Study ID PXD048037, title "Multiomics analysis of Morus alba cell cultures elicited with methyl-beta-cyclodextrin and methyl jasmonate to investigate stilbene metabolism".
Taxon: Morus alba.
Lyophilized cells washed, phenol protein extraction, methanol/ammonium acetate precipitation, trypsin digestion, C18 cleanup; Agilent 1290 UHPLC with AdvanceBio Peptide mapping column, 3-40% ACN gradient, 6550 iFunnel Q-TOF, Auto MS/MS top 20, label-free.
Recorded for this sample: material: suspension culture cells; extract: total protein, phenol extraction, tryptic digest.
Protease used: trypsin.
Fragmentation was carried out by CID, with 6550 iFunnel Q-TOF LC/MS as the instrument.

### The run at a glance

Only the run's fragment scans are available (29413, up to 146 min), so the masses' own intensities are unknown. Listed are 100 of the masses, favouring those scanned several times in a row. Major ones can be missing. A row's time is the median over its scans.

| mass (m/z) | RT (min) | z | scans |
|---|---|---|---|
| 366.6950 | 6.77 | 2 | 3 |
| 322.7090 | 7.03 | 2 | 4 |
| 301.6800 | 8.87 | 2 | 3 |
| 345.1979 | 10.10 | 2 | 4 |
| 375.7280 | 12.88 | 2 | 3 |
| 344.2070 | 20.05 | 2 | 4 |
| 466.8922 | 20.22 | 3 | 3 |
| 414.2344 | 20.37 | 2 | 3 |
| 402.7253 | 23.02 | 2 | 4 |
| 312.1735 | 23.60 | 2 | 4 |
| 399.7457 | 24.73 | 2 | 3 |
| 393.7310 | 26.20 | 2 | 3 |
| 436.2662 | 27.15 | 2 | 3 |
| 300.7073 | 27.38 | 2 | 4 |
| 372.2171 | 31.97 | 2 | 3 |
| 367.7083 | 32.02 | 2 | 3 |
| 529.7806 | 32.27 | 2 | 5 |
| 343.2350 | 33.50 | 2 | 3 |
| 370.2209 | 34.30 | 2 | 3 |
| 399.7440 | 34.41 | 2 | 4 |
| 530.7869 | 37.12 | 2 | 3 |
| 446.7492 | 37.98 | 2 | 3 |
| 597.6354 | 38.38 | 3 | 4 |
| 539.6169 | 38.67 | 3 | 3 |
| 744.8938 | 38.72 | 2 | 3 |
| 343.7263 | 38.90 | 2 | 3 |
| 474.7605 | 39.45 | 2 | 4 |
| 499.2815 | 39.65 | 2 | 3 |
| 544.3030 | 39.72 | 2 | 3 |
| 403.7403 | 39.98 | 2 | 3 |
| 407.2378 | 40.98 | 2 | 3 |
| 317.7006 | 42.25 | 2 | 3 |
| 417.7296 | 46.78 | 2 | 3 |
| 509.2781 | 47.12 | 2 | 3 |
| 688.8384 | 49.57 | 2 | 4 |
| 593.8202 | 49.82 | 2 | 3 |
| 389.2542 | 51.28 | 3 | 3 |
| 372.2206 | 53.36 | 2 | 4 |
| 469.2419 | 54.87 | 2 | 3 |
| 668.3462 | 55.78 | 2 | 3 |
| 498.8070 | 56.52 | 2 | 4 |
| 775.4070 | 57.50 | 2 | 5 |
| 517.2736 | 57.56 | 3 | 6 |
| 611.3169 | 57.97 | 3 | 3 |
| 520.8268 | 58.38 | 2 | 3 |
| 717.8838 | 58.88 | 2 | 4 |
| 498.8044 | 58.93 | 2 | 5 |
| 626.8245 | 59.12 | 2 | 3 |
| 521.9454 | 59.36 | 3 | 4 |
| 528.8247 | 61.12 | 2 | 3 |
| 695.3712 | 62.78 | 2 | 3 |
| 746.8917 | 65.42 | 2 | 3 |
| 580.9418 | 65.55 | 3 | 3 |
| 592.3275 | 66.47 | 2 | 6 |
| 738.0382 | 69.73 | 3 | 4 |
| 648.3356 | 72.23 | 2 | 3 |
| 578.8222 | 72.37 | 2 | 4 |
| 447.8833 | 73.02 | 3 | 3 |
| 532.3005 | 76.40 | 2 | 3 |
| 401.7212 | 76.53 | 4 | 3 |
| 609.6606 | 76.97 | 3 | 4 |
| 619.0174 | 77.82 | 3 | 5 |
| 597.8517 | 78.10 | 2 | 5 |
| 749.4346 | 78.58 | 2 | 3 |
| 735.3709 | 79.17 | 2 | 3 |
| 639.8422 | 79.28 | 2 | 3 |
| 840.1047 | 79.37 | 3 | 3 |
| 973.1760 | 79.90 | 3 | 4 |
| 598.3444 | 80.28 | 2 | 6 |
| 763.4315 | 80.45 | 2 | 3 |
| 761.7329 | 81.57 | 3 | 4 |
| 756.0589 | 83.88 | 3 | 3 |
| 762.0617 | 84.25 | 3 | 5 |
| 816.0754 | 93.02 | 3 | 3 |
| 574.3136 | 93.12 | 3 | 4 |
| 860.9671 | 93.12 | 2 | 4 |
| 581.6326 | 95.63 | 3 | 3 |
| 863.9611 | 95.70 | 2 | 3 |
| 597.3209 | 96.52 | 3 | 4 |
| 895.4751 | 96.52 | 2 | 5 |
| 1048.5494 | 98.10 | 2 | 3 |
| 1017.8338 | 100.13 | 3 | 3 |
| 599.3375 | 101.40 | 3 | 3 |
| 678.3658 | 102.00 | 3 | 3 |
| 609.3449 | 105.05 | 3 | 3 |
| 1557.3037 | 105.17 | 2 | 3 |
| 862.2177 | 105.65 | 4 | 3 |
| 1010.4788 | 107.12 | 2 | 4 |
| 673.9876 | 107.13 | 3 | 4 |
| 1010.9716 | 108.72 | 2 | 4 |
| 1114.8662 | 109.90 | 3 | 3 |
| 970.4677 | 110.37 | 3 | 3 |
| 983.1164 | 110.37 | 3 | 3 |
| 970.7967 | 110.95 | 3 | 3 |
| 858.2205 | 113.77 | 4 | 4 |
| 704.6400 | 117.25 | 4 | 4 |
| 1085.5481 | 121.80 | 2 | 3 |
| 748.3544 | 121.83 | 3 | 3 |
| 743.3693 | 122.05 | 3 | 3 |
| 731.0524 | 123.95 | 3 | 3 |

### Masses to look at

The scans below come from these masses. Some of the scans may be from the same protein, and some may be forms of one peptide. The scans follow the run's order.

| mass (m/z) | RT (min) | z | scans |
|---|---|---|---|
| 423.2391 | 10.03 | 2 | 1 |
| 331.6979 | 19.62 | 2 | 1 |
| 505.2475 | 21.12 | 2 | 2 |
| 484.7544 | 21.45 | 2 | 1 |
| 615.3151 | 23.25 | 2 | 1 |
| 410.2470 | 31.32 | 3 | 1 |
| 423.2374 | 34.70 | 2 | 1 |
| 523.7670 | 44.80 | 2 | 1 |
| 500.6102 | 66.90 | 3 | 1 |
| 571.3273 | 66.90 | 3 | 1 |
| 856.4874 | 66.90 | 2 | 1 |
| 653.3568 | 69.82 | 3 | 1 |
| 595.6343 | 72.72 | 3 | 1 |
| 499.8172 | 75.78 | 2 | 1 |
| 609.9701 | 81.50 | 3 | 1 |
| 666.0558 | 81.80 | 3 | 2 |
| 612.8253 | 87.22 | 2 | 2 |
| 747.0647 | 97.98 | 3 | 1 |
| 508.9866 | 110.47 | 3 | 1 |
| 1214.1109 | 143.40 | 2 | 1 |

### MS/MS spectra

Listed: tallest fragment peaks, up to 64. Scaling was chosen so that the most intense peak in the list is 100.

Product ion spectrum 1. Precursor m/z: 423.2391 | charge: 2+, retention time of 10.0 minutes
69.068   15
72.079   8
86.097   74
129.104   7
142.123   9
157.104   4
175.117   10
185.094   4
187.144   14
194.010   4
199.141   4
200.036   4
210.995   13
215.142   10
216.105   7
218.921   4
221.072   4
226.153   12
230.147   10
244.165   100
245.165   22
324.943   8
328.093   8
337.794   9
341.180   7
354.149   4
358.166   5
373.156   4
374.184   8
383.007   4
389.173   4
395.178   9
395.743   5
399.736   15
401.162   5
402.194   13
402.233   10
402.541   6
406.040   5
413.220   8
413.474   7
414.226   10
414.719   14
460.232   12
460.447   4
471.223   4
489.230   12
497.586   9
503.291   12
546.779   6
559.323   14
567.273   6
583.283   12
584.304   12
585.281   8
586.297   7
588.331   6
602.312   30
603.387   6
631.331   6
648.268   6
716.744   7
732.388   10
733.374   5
Annotated peaks: 244.165: y2, 460.232: y4, 631.331: y5, 732.388: y6, 215.142: b2, 602.312: b5, 226.153: y2-H2O, 341.180: y3-H2O, 584.304: b5-H2O, 585.281: b5-NH3, 187.144: a2, 414.719: precursor-NH3^2+, 489.230: internal TK[Carbamyl]TD, 86.097: imm. L/I
Sequence: ITK[Carbamyl]TDPK 0.65 or [Carbamyl]-ITKTDPK 0.10

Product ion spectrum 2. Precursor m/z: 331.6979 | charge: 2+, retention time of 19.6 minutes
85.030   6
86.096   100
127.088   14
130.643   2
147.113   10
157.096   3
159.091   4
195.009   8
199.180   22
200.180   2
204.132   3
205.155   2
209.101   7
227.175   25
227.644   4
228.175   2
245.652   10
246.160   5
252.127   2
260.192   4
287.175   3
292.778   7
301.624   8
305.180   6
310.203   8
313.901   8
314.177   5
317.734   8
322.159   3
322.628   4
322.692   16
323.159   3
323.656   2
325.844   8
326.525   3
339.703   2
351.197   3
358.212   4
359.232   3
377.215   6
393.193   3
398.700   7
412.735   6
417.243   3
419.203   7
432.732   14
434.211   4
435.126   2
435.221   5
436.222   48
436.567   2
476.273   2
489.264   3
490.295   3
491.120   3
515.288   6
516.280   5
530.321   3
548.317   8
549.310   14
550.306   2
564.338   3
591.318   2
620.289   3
Annotated peaks: no ion series assigned
Sequence: unknown

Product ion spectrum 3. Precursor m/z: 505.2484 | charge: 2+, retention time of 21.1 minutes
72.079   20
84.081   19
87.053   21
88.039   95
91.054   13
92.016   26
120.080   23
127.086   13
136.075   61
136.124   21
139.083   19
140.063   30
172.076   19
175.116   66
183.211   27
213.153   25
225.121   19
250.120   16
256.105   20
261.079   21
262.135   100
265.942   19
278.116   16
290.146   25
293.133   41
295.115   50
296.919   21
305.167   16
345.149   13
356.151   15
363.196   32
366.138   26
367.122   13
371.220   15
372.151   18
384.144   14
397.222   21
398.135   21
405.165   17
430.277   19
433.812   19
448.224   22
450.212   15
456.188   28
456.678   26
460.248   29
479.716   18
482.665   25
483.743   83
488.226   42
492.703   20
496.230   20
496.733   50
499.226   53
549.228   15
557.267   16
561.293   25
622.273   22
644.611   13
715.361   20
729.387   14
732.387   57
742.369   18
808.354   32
Annotated peaks: 262.135: y2, 561.293: y5, 732.387: y6, 448.224: y7^2+, 278.116: b2, 715.361: y6-NH3, 488.226: b4-H2O, 250.120: a2, 496.733: precursor-NH3^2+, 84.081: imm. K-NH3, 88.039: imm. D, 136.075: imm. Y
Sequence: NYK[Carbamyl]GLEDK 0.80 or NYKGLEDK[Carbamyl] 0.10

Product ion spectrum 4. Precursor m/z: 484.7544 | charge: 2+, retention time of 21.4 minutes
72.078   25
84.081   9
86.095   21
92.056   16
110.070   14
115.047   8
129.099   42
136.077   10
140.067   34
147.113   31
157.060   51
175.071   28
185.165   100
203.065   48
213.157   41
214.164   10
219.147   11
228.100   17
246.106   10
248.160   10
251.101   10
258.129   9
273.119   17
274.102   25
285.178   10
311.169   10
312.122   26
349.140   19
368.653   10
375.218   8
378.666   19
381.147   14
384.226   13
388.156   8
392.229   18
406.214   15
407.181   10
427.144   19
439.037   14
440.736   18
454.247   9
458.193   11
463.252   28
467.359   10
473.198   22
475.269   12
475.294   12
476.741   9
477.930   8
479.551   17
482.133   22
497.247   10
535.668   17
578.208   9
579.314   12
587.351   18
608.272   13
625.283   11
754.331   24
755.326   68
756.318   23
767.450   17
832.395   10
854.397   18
Annotated peaks: 147.113: y1, 248.160: y2, 203.065: b2, 274.102: b3, 608.272: b5, 375.218: y6-NH3^2+, 175.071: a2, 246.106: a3, 84.081: imm. K-NH3, 86.095: imm. L/I, 136.077: imm. Y
Sequence: SDAYK[Carbamyl]ITK 0.55

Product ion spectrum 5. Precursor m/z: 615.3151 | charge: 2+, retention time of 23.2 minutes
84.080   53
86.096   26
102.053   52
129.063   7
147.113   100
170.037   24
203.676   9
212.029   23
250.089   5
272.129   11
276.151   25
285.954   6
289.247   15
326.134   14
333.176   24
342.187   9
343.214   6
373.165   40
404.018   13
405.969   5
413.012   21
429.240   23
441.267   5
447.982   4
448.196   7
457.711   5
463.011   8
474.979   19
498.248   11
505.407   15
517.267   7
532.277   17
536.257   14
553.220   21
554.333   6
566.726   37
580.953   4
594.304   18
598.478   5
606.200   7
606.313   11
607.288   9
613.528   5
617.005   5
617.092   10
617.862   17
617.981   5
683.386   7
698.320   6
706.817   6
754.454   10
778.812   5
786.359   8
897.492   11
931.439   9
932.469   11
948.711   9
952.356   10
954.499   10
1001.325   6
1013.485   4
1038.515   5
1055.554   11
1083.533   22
Annotated peaks: no ion series assigned
Sequence: no reliable match

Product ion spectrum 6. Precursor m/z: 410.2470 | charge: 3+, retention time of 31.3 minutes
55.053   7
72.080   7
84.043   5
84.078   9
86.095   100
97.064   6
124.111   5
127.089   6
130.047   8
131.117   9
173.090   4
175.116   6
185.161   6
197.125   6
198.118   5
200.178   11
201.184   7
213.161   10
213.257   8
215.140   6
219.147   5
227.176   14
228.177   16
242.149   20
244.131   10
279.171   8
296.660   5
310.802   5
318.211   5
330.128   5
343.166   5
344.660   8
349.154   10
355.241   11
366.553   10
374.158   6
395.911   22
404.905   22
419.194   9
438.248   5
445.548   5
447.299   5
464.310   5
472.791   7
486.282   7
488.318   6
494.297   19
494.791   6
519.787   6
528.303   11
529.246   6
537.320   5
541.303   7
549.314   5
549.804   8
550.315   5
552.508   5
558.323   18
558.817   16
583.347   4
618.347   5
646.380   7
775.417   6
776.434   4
Annotated peaks: 318.211: y2, 646.380: y5, 775.417: y6, 494.297: y8^2+, 558.323: y9^2+, 242.149: b2, 355.241: b3, 583.347: b5, 173.090: y1-NH3, 215.140: y3-NH3^2+, 279.171: y4-H2O^2+, 549.314: y9-H2O^2+, 549.804: y9-NH3^2+, 330.128: internal EAE, 72.080: imm. V, 84.043: imm. E-H2O, 86.095: imm. L/I
Sequence: LQLVEAEKKK[Carbamyl] 0.75 or LQLVEAEKK[Carbamyl]K 0.10

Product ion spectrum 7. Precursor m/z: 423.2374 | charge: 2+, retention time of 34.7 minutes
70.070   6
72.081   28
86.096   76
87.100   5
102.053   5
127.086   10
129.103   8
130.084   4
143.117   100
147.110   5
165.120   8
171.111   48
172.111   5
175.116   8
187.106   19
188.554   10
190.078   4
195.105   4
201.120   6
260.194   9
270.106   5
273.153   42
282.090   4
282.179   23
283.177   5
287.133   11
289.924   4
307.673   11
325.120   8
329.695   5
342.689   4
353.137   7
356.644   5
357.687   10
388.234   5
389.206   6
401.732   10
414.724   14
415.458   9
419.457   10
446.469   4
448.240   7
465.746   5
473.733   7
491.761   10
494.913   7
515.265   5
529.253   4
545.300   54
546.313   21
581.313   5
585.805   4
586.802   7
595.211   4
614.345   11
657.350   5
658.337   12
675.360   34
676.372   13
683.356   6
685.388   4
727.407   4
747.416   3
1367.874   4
Annotated peaks: no ion series assigned
Sequence: unknown

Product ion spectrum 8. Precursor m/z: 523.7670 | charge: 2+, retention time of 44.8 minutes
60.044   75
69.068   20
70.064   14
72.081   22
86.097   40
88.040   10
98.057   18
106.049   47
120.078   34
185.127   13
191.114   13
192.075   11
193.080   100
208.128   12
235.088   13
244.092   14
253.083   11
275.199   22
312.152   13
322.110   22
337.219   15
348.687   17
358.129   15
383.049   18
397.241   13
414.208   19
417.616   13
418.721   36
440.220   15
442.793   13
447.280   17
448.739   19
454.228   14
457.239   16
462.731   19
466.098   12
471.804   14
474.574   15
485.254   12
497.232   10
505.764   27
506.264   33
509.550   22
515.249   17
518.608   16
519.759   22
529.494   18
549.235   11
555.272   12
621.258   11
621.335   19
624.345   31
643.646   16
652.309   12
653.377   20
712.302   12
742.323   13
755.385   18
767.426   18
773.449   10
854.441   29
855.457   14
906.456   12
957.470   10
Annotated peaks: 106.049: y1, 193.080: y2, 185.127: b2, 653.377: b6, 767.426: b7, 854.441: b8, 88.040: y1-H2O, 957.470: y9-H2O, 418.721: b8-H2O^2+, 462.731: b9-NH3^2+, 515.249: precursor-NH3^2+, 60.044: imm. S, 86.097: imm. L/I, 120.078: imm. F
Sequence: ALAHFLNSSS 0.99

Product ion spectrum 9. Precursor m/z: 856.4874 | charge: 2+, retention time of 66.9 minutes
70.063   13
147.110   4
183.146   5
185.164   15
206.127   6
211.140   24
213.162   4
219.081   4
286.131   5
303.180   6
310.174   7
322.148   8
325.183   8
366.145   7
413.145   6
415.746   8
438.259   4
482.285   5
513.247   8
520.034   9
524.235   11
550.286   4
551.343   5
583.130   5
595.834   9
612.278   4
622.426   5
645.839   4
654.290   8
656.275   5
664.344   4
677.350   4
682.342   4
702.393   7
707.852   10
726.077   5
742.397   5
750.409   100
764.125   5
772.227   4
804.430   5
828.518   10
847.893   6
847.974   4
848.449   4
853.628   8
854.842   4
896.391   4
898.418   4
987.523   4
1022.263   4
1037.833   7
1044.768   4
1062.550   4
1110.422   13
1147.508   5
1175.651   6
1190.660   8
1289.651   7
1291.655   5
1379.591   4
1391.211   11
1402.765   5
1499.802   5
Annotated peaks: 147.110: y1, 310.174: y2, 664.344: y5, 1062.550: y8, 1175.651: y9, 1289.651: y10, 1402.765: y11, 1499.802: y12, 750.409: y12^2+, 213.162: b2, 185.164: a2, 847.974: precursor-NH3^2+, 70.063: imm. P
Sequence: LVPINLQNRPAWYK 0.99

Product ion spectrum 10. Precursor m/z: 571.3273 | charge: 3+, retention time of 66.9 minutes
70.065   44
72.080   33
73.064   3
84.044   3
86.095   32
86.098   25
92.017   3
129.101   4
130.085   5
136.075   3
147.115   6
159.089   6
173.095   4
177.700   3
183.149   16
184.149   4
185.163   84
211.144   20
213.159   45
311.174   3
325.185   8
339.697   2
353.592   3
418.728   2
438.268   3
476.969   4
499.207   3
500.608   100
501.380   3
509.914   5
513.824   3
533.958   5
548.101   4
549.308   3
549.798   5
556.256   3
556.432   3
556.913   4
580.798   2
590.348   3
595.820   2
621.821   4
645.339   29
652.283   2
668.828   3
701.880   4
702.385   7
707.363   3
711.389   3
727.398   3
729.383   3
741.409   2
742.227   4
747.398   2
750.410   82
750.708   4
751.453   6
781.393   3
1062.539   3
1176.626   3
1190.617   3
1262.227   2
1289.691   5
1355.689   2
The same neutral mass as scan 9, in a different charge state and at about the same time. Recurring here: that scan's b2, y1, y8 and y12^2+.
Annotated peaks: 147.115: y1, 1062.539: y8, 1289.691: y10, 645.339: y10^2+, 701.880: y11^2+, 750.410: y12^2+, 500.608: y12^3+, 213.159: b2, 129.101: y1-H2O, 130.085: y1-NH3, 185.163: a2, 183.149: internal PI-CO, 211.144: internal PI, 325.185: internal PIN, 438.268: internal PINL, 70.065: imm. P, 72.080: imm. V, 84.044: imm. Q-NH3, 86.098: imm. L/I, 136.075: imm. Y, 159.089: imm. W
Sequence: LVPINLQNRPAWYK 0.90

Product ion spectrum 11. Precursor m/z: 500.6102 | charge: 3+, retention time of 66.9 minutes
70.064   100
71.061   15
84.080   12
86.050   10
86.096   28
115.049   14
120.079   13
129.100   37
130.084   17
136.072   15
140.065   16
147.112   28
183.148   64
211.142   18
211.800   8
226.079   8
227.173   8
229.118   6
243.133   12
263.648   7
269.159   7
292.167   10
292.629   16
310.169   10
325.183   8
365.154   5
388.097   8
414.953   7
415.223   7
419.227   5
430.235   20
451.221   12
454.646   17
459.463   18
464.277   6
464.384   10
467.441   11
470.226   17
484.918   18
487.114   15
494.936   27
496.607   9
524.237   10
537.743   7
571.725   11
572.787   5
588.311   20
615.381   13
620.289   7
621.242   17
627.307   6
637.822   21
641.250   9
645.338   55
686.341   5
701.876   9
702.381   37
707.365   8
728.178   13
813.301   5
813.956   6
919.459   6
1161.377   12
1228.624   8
Against scan 10, the neutral mass is about 212.15 Da lighter. The peaks in common include that scan's y1, y10^2+ and y11^2+.
Annotated peaks: 147.112: y1, 310.169: y2, 588.311: y9^2+, 645.338: y10^2+, 701.876: y11^2+, 211.142: b2, 325.183: b3, 129.100: y1-H2O, 130.084: y1-NH3, 183.148: a2, 494.936: precursor-NH3^3+, 70.064: imm. P, 84.080: imm. K-NH3, 86.096: imm. L/I, 136.072: imm. Y
Sequence: PINLQNRPAWYK 0.75

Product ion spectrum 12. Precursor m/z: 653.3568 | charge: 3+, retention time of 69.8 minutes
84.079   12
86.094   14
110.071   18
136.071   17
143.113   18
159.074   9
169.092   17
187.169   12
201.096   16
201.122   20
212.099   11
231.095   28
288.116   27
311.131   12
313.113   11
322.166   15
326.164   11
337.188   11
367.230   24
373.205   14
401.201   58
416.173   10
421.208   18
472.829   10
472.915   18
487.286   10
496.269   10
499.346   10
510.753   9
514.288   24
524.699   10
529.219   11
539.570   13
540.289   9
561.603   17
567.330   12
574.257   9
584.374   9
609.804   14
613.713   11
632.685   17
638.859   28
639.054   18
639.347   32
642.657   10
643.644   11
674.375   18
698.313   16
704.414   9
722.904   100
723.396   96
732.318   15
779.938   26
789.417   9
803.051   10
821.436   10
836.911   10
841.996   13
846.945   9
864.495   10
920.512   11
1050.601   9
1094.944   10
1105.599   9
Annotated peaks: 1050.601: y10, 638.859: y12^2+, 674.375: y13^2+, 722.904: y14^2+, 864.495: y17^2+, 231.095: b2, 288.116: b3, 401.201: b4, 514.288: b5, 920.512: y18-NH3^2+, 496.269: b5-H2O, 86.094: imm. L/I, 110.071: imm. H
Sequence: TEGLIPAPEPTHAIAATIR 0.90

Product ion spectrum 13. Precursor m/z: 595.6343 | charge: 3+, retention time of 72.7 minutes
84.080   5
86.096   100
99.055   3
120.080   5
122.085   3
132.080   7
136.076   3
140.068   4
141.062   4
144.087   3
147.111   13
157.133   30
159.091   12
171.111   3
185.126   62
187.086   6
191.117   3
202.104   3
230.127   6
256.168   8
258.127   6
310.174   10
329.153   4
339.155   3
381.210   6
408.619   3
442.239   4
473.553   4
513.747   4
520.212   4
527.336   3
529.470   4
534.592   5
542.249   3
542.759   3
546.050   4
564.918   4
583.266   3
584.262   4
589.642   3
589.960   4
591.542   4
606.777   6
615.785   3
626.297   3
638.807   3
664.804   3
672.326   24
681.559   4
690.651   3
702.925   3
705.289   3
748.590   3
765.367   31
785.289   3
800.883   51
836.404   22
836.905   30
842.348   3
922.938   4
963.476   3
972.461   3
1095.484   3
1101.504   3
Annotated peaks: 147.111: y1, 310.174: y2, 381.210: y3, 583.266: y5, 972.461: y8, 1101.504: y9, 615.785: y10^2+, 672.326: y11^2+, 765.367: y12^2+, 800.883: y13^2+, 836.404: y14^2+, 185.126: b2, 256.168: b3, 442.239: b4, 542.249: y9-H2O^2+, 542.759: y9-NH3^2+, 606.777: y10-H2O^2+, 157.133: a2, 589.960: precursor-NH3^3+, 84.080: imm. K-NH3, 86.096: imm. L/I, 120.080: imm. F, 136.076: imm. Y, 159.091: imm. W, 836.905: y14^2+ iso1
Sequence: LAAWLEEFNKSDAYK 0.99

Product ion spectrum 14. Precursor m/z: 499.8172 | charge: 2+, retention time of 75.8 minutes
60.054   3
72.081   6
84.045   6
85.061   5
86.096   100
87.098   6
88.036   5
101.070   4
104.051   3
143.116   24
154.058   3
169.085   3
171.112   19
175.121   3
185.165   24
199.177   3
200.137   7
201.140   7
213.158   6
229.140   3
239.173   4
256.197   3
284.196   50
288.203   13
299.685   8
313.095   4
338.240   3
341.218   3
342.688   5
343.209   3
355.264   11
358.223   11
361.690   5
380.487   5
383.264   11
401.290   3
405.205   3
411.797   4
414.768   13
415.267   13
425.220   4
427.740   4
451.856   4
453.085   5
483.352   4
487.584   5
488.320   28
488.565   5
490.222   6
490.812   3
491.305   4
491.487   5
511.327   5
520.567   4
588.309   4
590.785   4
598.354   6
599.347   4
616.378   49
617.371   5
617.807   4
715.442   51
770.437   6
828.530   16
Annotated peaks: 175.121: y1, 288.203: y2, 401.290: y3, 488.320: y4, 616.378: y5, 715.442: y6, 358.223: y6^2+, 828.530: y7, 414.768: y7^2+, 171.112: b2, 284.196: b3, 383.264: b4, 511.327: b5, 598.354: b6, 599.347: y5-NH3, 299.685: y5-H2O^2+, 143.116: a2, 256.197: a3, 490.812: precursor-H2O^2+, 491.305: precursor-NH3^2+, 185.165: internal IV-CO, 213.158: internal IV, 341.218: internal IVQ, 72.081: imm. V, 84.045: imm. Q-NH3, 86.096: imm. L/I, 101.070: imm. Q, 87.098: imm. L/I iso1, 415.267: y7^2+ iso1
Sequence: GLIVQSLLR 0.90

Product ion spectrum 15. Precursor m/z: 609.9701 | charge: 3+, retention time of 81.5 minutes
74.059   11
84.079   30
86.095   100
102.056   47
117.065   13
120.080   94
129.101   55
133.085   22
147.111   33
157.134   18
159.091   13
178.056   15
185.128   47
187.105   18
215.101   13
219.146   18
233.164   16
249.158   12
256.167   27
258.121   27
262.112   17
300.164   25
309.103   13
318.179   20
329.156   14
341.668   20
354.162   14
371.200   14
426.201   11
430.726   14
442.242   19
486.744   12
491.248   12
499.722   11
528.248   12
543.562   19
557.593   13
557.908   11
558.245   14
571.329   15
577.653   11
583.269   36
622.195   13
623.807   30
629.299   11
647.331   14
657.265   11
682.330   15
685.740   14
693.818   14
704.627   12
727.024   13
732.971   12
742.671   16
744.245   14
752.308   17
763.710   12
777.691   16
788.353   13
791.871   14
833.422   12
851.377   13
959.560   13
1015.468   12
Annotated peaks: 147.111: y1, 74.059: y1^2+, 583.269: y5, 1015.468: y8, 693.818: y11^2+, 185.128: b2, 256.167: b3, 442.242: b4, 129.101: y1-H2O, 851.377: y7-NH3, 426.201: y7-NH3^2+, 499.722: y8-NH3^2+, 157.134: a2, 329.156: internal AAW, 84.079: imm. K-NH3, 86.095: imm. L/I, 102.056: imm. E, 120.080: imm. F, 159.091: imm. W
Sequence: LAAWLEEFNK[Carbamyl]SDAYK 0.40

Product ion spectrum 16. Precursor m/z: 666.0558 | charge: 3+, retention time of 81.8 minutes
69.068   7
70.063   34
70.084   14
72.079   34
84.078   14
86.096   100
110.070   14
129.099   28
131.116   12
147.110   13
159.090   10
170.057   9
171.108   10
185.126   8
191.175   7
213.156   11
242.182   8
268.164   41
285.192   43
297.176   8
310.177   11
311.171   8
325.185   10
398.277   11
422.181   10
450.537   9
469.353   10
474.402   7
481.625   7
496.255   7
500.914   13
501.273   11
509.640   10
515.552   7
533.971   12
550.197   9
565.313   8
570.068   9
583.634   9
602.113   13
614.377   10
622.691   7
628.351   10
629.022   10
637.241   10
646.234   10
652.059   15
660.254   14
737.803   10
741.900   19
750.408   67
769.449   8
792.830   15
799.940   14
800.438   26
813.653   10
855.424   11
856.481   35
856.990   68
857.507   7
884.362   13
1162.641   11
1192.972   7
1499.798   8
Annotated peaks: 310.177: y2, 496.255: y3, 1499.798: y12, 750.408: y12^2+, 799.940: y13^2+, 856.481: y14^2+, 285.192: b2, 398.277: b3, 741.900: y12-NH3^2+, 268.164: b2-NH3, 325.185: internal PIN, 70.063: imm. P, 72.079: imm. V, 86.096: imm. L/I, 159.090: imm. W, 800.438: y13^2+ iso1, 856.990: y14^2+ iso1
Sequence: IK[Carbamyl]LVPINLQNRPAWYK 0.40

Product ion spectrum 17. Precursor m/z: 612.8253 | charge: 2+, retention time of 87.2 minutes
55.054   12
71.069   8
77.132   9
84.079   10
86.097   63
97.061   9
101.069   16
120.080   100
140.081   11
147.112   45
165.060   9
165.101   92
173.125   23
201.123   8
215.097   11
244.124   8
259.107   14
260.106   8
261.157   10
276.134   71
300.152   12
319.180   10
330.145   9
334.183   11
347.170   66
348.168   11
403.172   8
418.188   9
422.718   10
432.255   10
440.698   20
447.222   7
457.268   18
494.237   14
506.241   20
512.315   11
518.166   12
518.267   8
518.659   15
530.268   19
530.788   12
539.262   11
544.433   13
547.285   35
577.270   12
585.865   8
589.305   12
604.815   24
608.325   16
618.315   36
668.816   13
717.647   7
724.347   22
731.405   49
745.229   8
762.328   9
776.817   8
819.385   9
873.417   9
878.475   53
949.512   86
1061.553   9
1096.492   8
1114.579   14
Annotated peaks: 147.112: y1, 432.255: y3, 547.285: y4, 618.315: y5, 731.405: y6, 878.475: y7, 949.512: y8, 276.134: b2, 347.170: b3, 494.237: b4, 259.107: b2-NH3, 330.145: b3-NH3, 589.305: b5-H2O, 261.157: internal FL, 300.152: internal LAD, 447.222: internal FLAD, 86.097: imm. L/I, 101.069: imm. Q, 120.080: imm. F
Sequence: FQAFLADVWK 0.99

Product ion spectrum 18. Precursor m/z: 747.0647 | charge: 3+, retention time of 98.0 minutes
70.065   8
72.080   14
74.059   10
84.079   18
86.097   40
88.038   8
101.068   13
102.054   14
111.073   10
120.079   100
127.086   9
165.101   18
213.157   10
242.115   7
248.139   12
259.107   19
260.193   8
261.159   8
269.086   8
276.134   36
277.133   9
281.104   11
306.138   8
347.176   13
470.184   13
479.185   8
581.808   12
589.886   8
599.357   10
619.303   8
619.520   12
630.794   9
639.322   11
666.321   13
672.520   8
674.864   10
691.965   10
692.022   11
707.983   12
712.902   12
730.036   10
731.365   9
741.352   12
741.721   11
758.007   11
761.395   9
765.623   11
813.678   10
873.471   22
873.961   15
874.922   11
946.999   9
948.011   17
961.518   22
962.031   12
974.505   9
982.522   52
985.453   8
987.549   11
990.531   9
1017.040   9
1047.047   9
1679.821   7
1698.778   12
Annotated peaks: 74.059: y1^2+, 599.357: y6, 990.531: y9, 873.471: y15^2+, 946.999: y16^2+, 982.522: y17^2+, 276.134: b2, 347.176: b3, 1047.047: b18^2+, 259.107: b2-NH3, 248.139: a2, 261.159: internal FL, 70.065: imm. P, 72.080: imm. V, 86.097: imm. L/I, 88.038: imm. D, 120.079: imm. F
Sequence: FQAFLADVWK[Carbamyl]YDIAAGRPK 0.25

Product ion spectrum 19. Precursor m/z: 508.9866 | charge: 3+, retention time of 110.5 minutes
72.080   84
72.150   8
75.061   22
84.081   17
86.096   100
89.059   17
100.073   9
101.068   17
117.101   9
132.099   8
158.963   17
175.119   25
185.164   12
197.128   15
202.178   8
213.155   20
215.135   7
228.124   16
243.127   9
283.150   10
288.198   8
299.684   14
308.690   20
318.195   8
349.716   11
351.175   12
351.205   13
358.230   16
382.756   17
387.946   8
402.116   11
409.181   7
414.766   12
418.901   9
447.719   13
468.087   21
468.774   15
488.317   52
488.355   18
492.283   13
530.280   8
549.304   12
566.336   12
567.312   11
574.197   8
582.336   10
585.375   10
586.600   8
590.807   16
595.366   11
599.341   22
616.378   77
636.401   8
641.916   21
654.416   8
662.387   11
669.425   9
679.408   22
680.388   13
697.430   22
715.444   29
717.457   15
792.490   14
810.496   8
Relative to scan 14, this peptide measures about 526.32 Da heavier. Shared peaks include scan 14's y1, y2, y4, y5, y6, y6^2+ and y7^2+. Shifted by that mass: scan 14's b2 to 697.430 (b6 here), b3 to 810.496 (b7 here).
Annotated peaks: 175.119: y1, 288.198: y2, 488.317: y4, 616.378: y5, 308.690: y5^2+, 715.444: y6, 358.230: y6^2+, 414.766: y7^2+, 585.375: y10^2+, 641.916: y11^2+, 697.430: b6, 810.496: b7, 599.341: y5-NH3, 299.684: y5-H2O^2+, 349.716: y6-NH3^2+, 566.336: b5-H2O, 567.312: b5-NH3, 679.408: b6-H2O, 680.388: b6-NH3, 792.490: b7-H2O, 215.135: a2, 669.425: a6, 72.080: imm. V, 86.096: imm. L/I
Sequence: ELLK[Carbamyl]GLIVQSLLR 0.60

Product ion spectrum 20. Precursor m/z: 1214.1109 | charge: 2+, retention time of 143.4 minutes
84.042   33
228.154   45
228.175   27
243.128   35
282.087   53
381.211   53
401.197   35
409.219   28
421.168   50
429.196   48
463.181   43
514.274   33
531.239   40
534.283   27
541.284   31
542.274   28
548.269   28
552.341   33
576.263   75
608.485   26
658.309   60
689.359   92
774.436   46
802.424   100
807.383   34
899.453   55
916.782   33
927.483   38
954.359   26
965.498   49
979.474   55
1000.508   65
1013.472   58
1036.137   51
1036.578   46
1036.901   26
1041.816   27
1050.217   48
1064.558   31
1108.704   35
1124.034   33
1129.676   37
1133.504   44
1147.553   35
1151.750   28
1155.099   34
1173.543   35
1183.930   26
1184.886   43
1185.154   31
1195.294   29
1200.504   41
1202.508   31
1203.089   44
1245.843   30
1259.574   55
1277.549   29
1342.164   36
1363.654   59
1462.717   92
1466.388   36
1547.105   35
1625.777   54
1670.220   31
Annotated peaks: 381.211: y3, 658.309: y5, 899.453: y8, 1000.508: y9, 1363.654: y12, 1462.717: y13, 1625.777: y14, 463.181: b4, 576.263: b5, 689.359: b6, 802.424: b7, 965.498: b8, 1064.558: b9, 548.269: a5, 774.436: a7, 429.196: internal GEEL
Sequence: FGEELLLYVDTFTGAIYNSFK 0.99

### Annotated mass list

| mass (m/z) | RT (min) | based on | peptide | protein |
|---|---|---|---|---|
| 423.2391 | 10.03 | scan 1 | ITK[Carbamyl]TDPK (uncertain) | glutathione transferase (W9QWL1), if the peptide is right |
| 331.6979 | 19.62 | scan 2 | unknown | - |
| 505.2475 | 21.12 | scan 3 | NYK[Carbamyl]GLEDK (site uncertain) | glutathione transferase (W9QWL1) |
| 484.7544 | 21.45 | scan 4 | SDAYK[Carbamyl]ITK (uncertain) | glutathione transferase (W9QWL1), if the peptide is right |
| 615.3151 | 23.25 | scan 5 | unknown | - |
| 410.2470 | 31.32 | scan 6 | LQLVEAEKKK[Carbamyl] (site uncertain) | V-type proton ATPase subunit E (W9RQ18) |
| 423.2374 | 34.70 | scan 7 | unknown | - |
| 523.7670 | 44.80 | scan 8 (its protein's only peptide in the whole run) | ALAHFLNSSS | UBA domain-containing protein (W9RG95) (rests on one peptide) |
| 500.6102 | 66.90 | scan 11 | PINLQNRPAWYK (uncertain) | glutathione transferase (W9QWL1), if the peptide is right |
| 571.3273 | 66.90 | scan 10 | LVPINLQNRPAWYK | glutathione transferase (W9QWL1) |
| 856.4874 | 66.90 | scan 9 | LVPINLQNRPAWYK | glutathione transferase (W9QWL1) |
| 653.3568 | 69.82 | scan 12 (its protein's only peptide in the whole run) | TEGLIPAPEPTHAIAATIR | tryptophan synthase (W9RPJ6) (rests on one peptide) |
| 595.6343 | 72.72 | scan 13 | LAAWLEEFNKSDAYK | glutathione transferase (W9QWL1) |
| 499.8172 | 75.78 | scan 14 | GLIVQSLLR | V-type proton ATPase subunit E (W9RQ18) |
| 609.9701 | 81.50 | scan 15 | LAAWLEEFNK[Carbamyl]SDAYK (only a guess) | glutathione transferase (W9QWL1), if the peptide is right |
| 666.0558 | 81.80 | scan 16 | IK[Carbamyl]LVPINLQNRPAWYK (only a guess) | glutathione transferase (W9QWL1), if the peptide is right |
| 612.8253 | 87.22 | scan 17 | FQAFLADVWK | glutathione transferase (W9QWL1) |
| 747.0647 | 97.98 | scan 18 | FQAFLADVWK[Carbamyl]YDIAAGRPK (only a guess) | glutathione transferase (W9QWL1), if the peptide is right |
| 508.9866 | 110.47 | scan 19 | ELLK[Carbamyl]GLIVQSLLR (uncertain) | V-type proton ATPase subunit E (W9RQ18), if the peptide is right |
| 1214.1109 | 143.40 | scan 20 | FGEELLLYVDTFTGAIYNSFK | glutathione transferase (W9QWL1) |

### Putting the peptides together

- Scans 3, 9, 10, 13, 17 and 20: 5 peptides of glutathione transferase (L484_005714, W9QWL1, Morus notabilis). These scans cover residues 48-55, 58-71, 119-139, 195-204 and 214-228 of its 418 residues. Scans 1, 4, 11, 15, 16 and 18 may belong here too.
- Scans 6 and 14: 2 peptides of V-type proton ATPase subunit E (L484_012086, W9RQ18, Morus notabilis). These scans cover residues 41-50 and 116-124 of its 230 residues. Scan 19 may belong here too.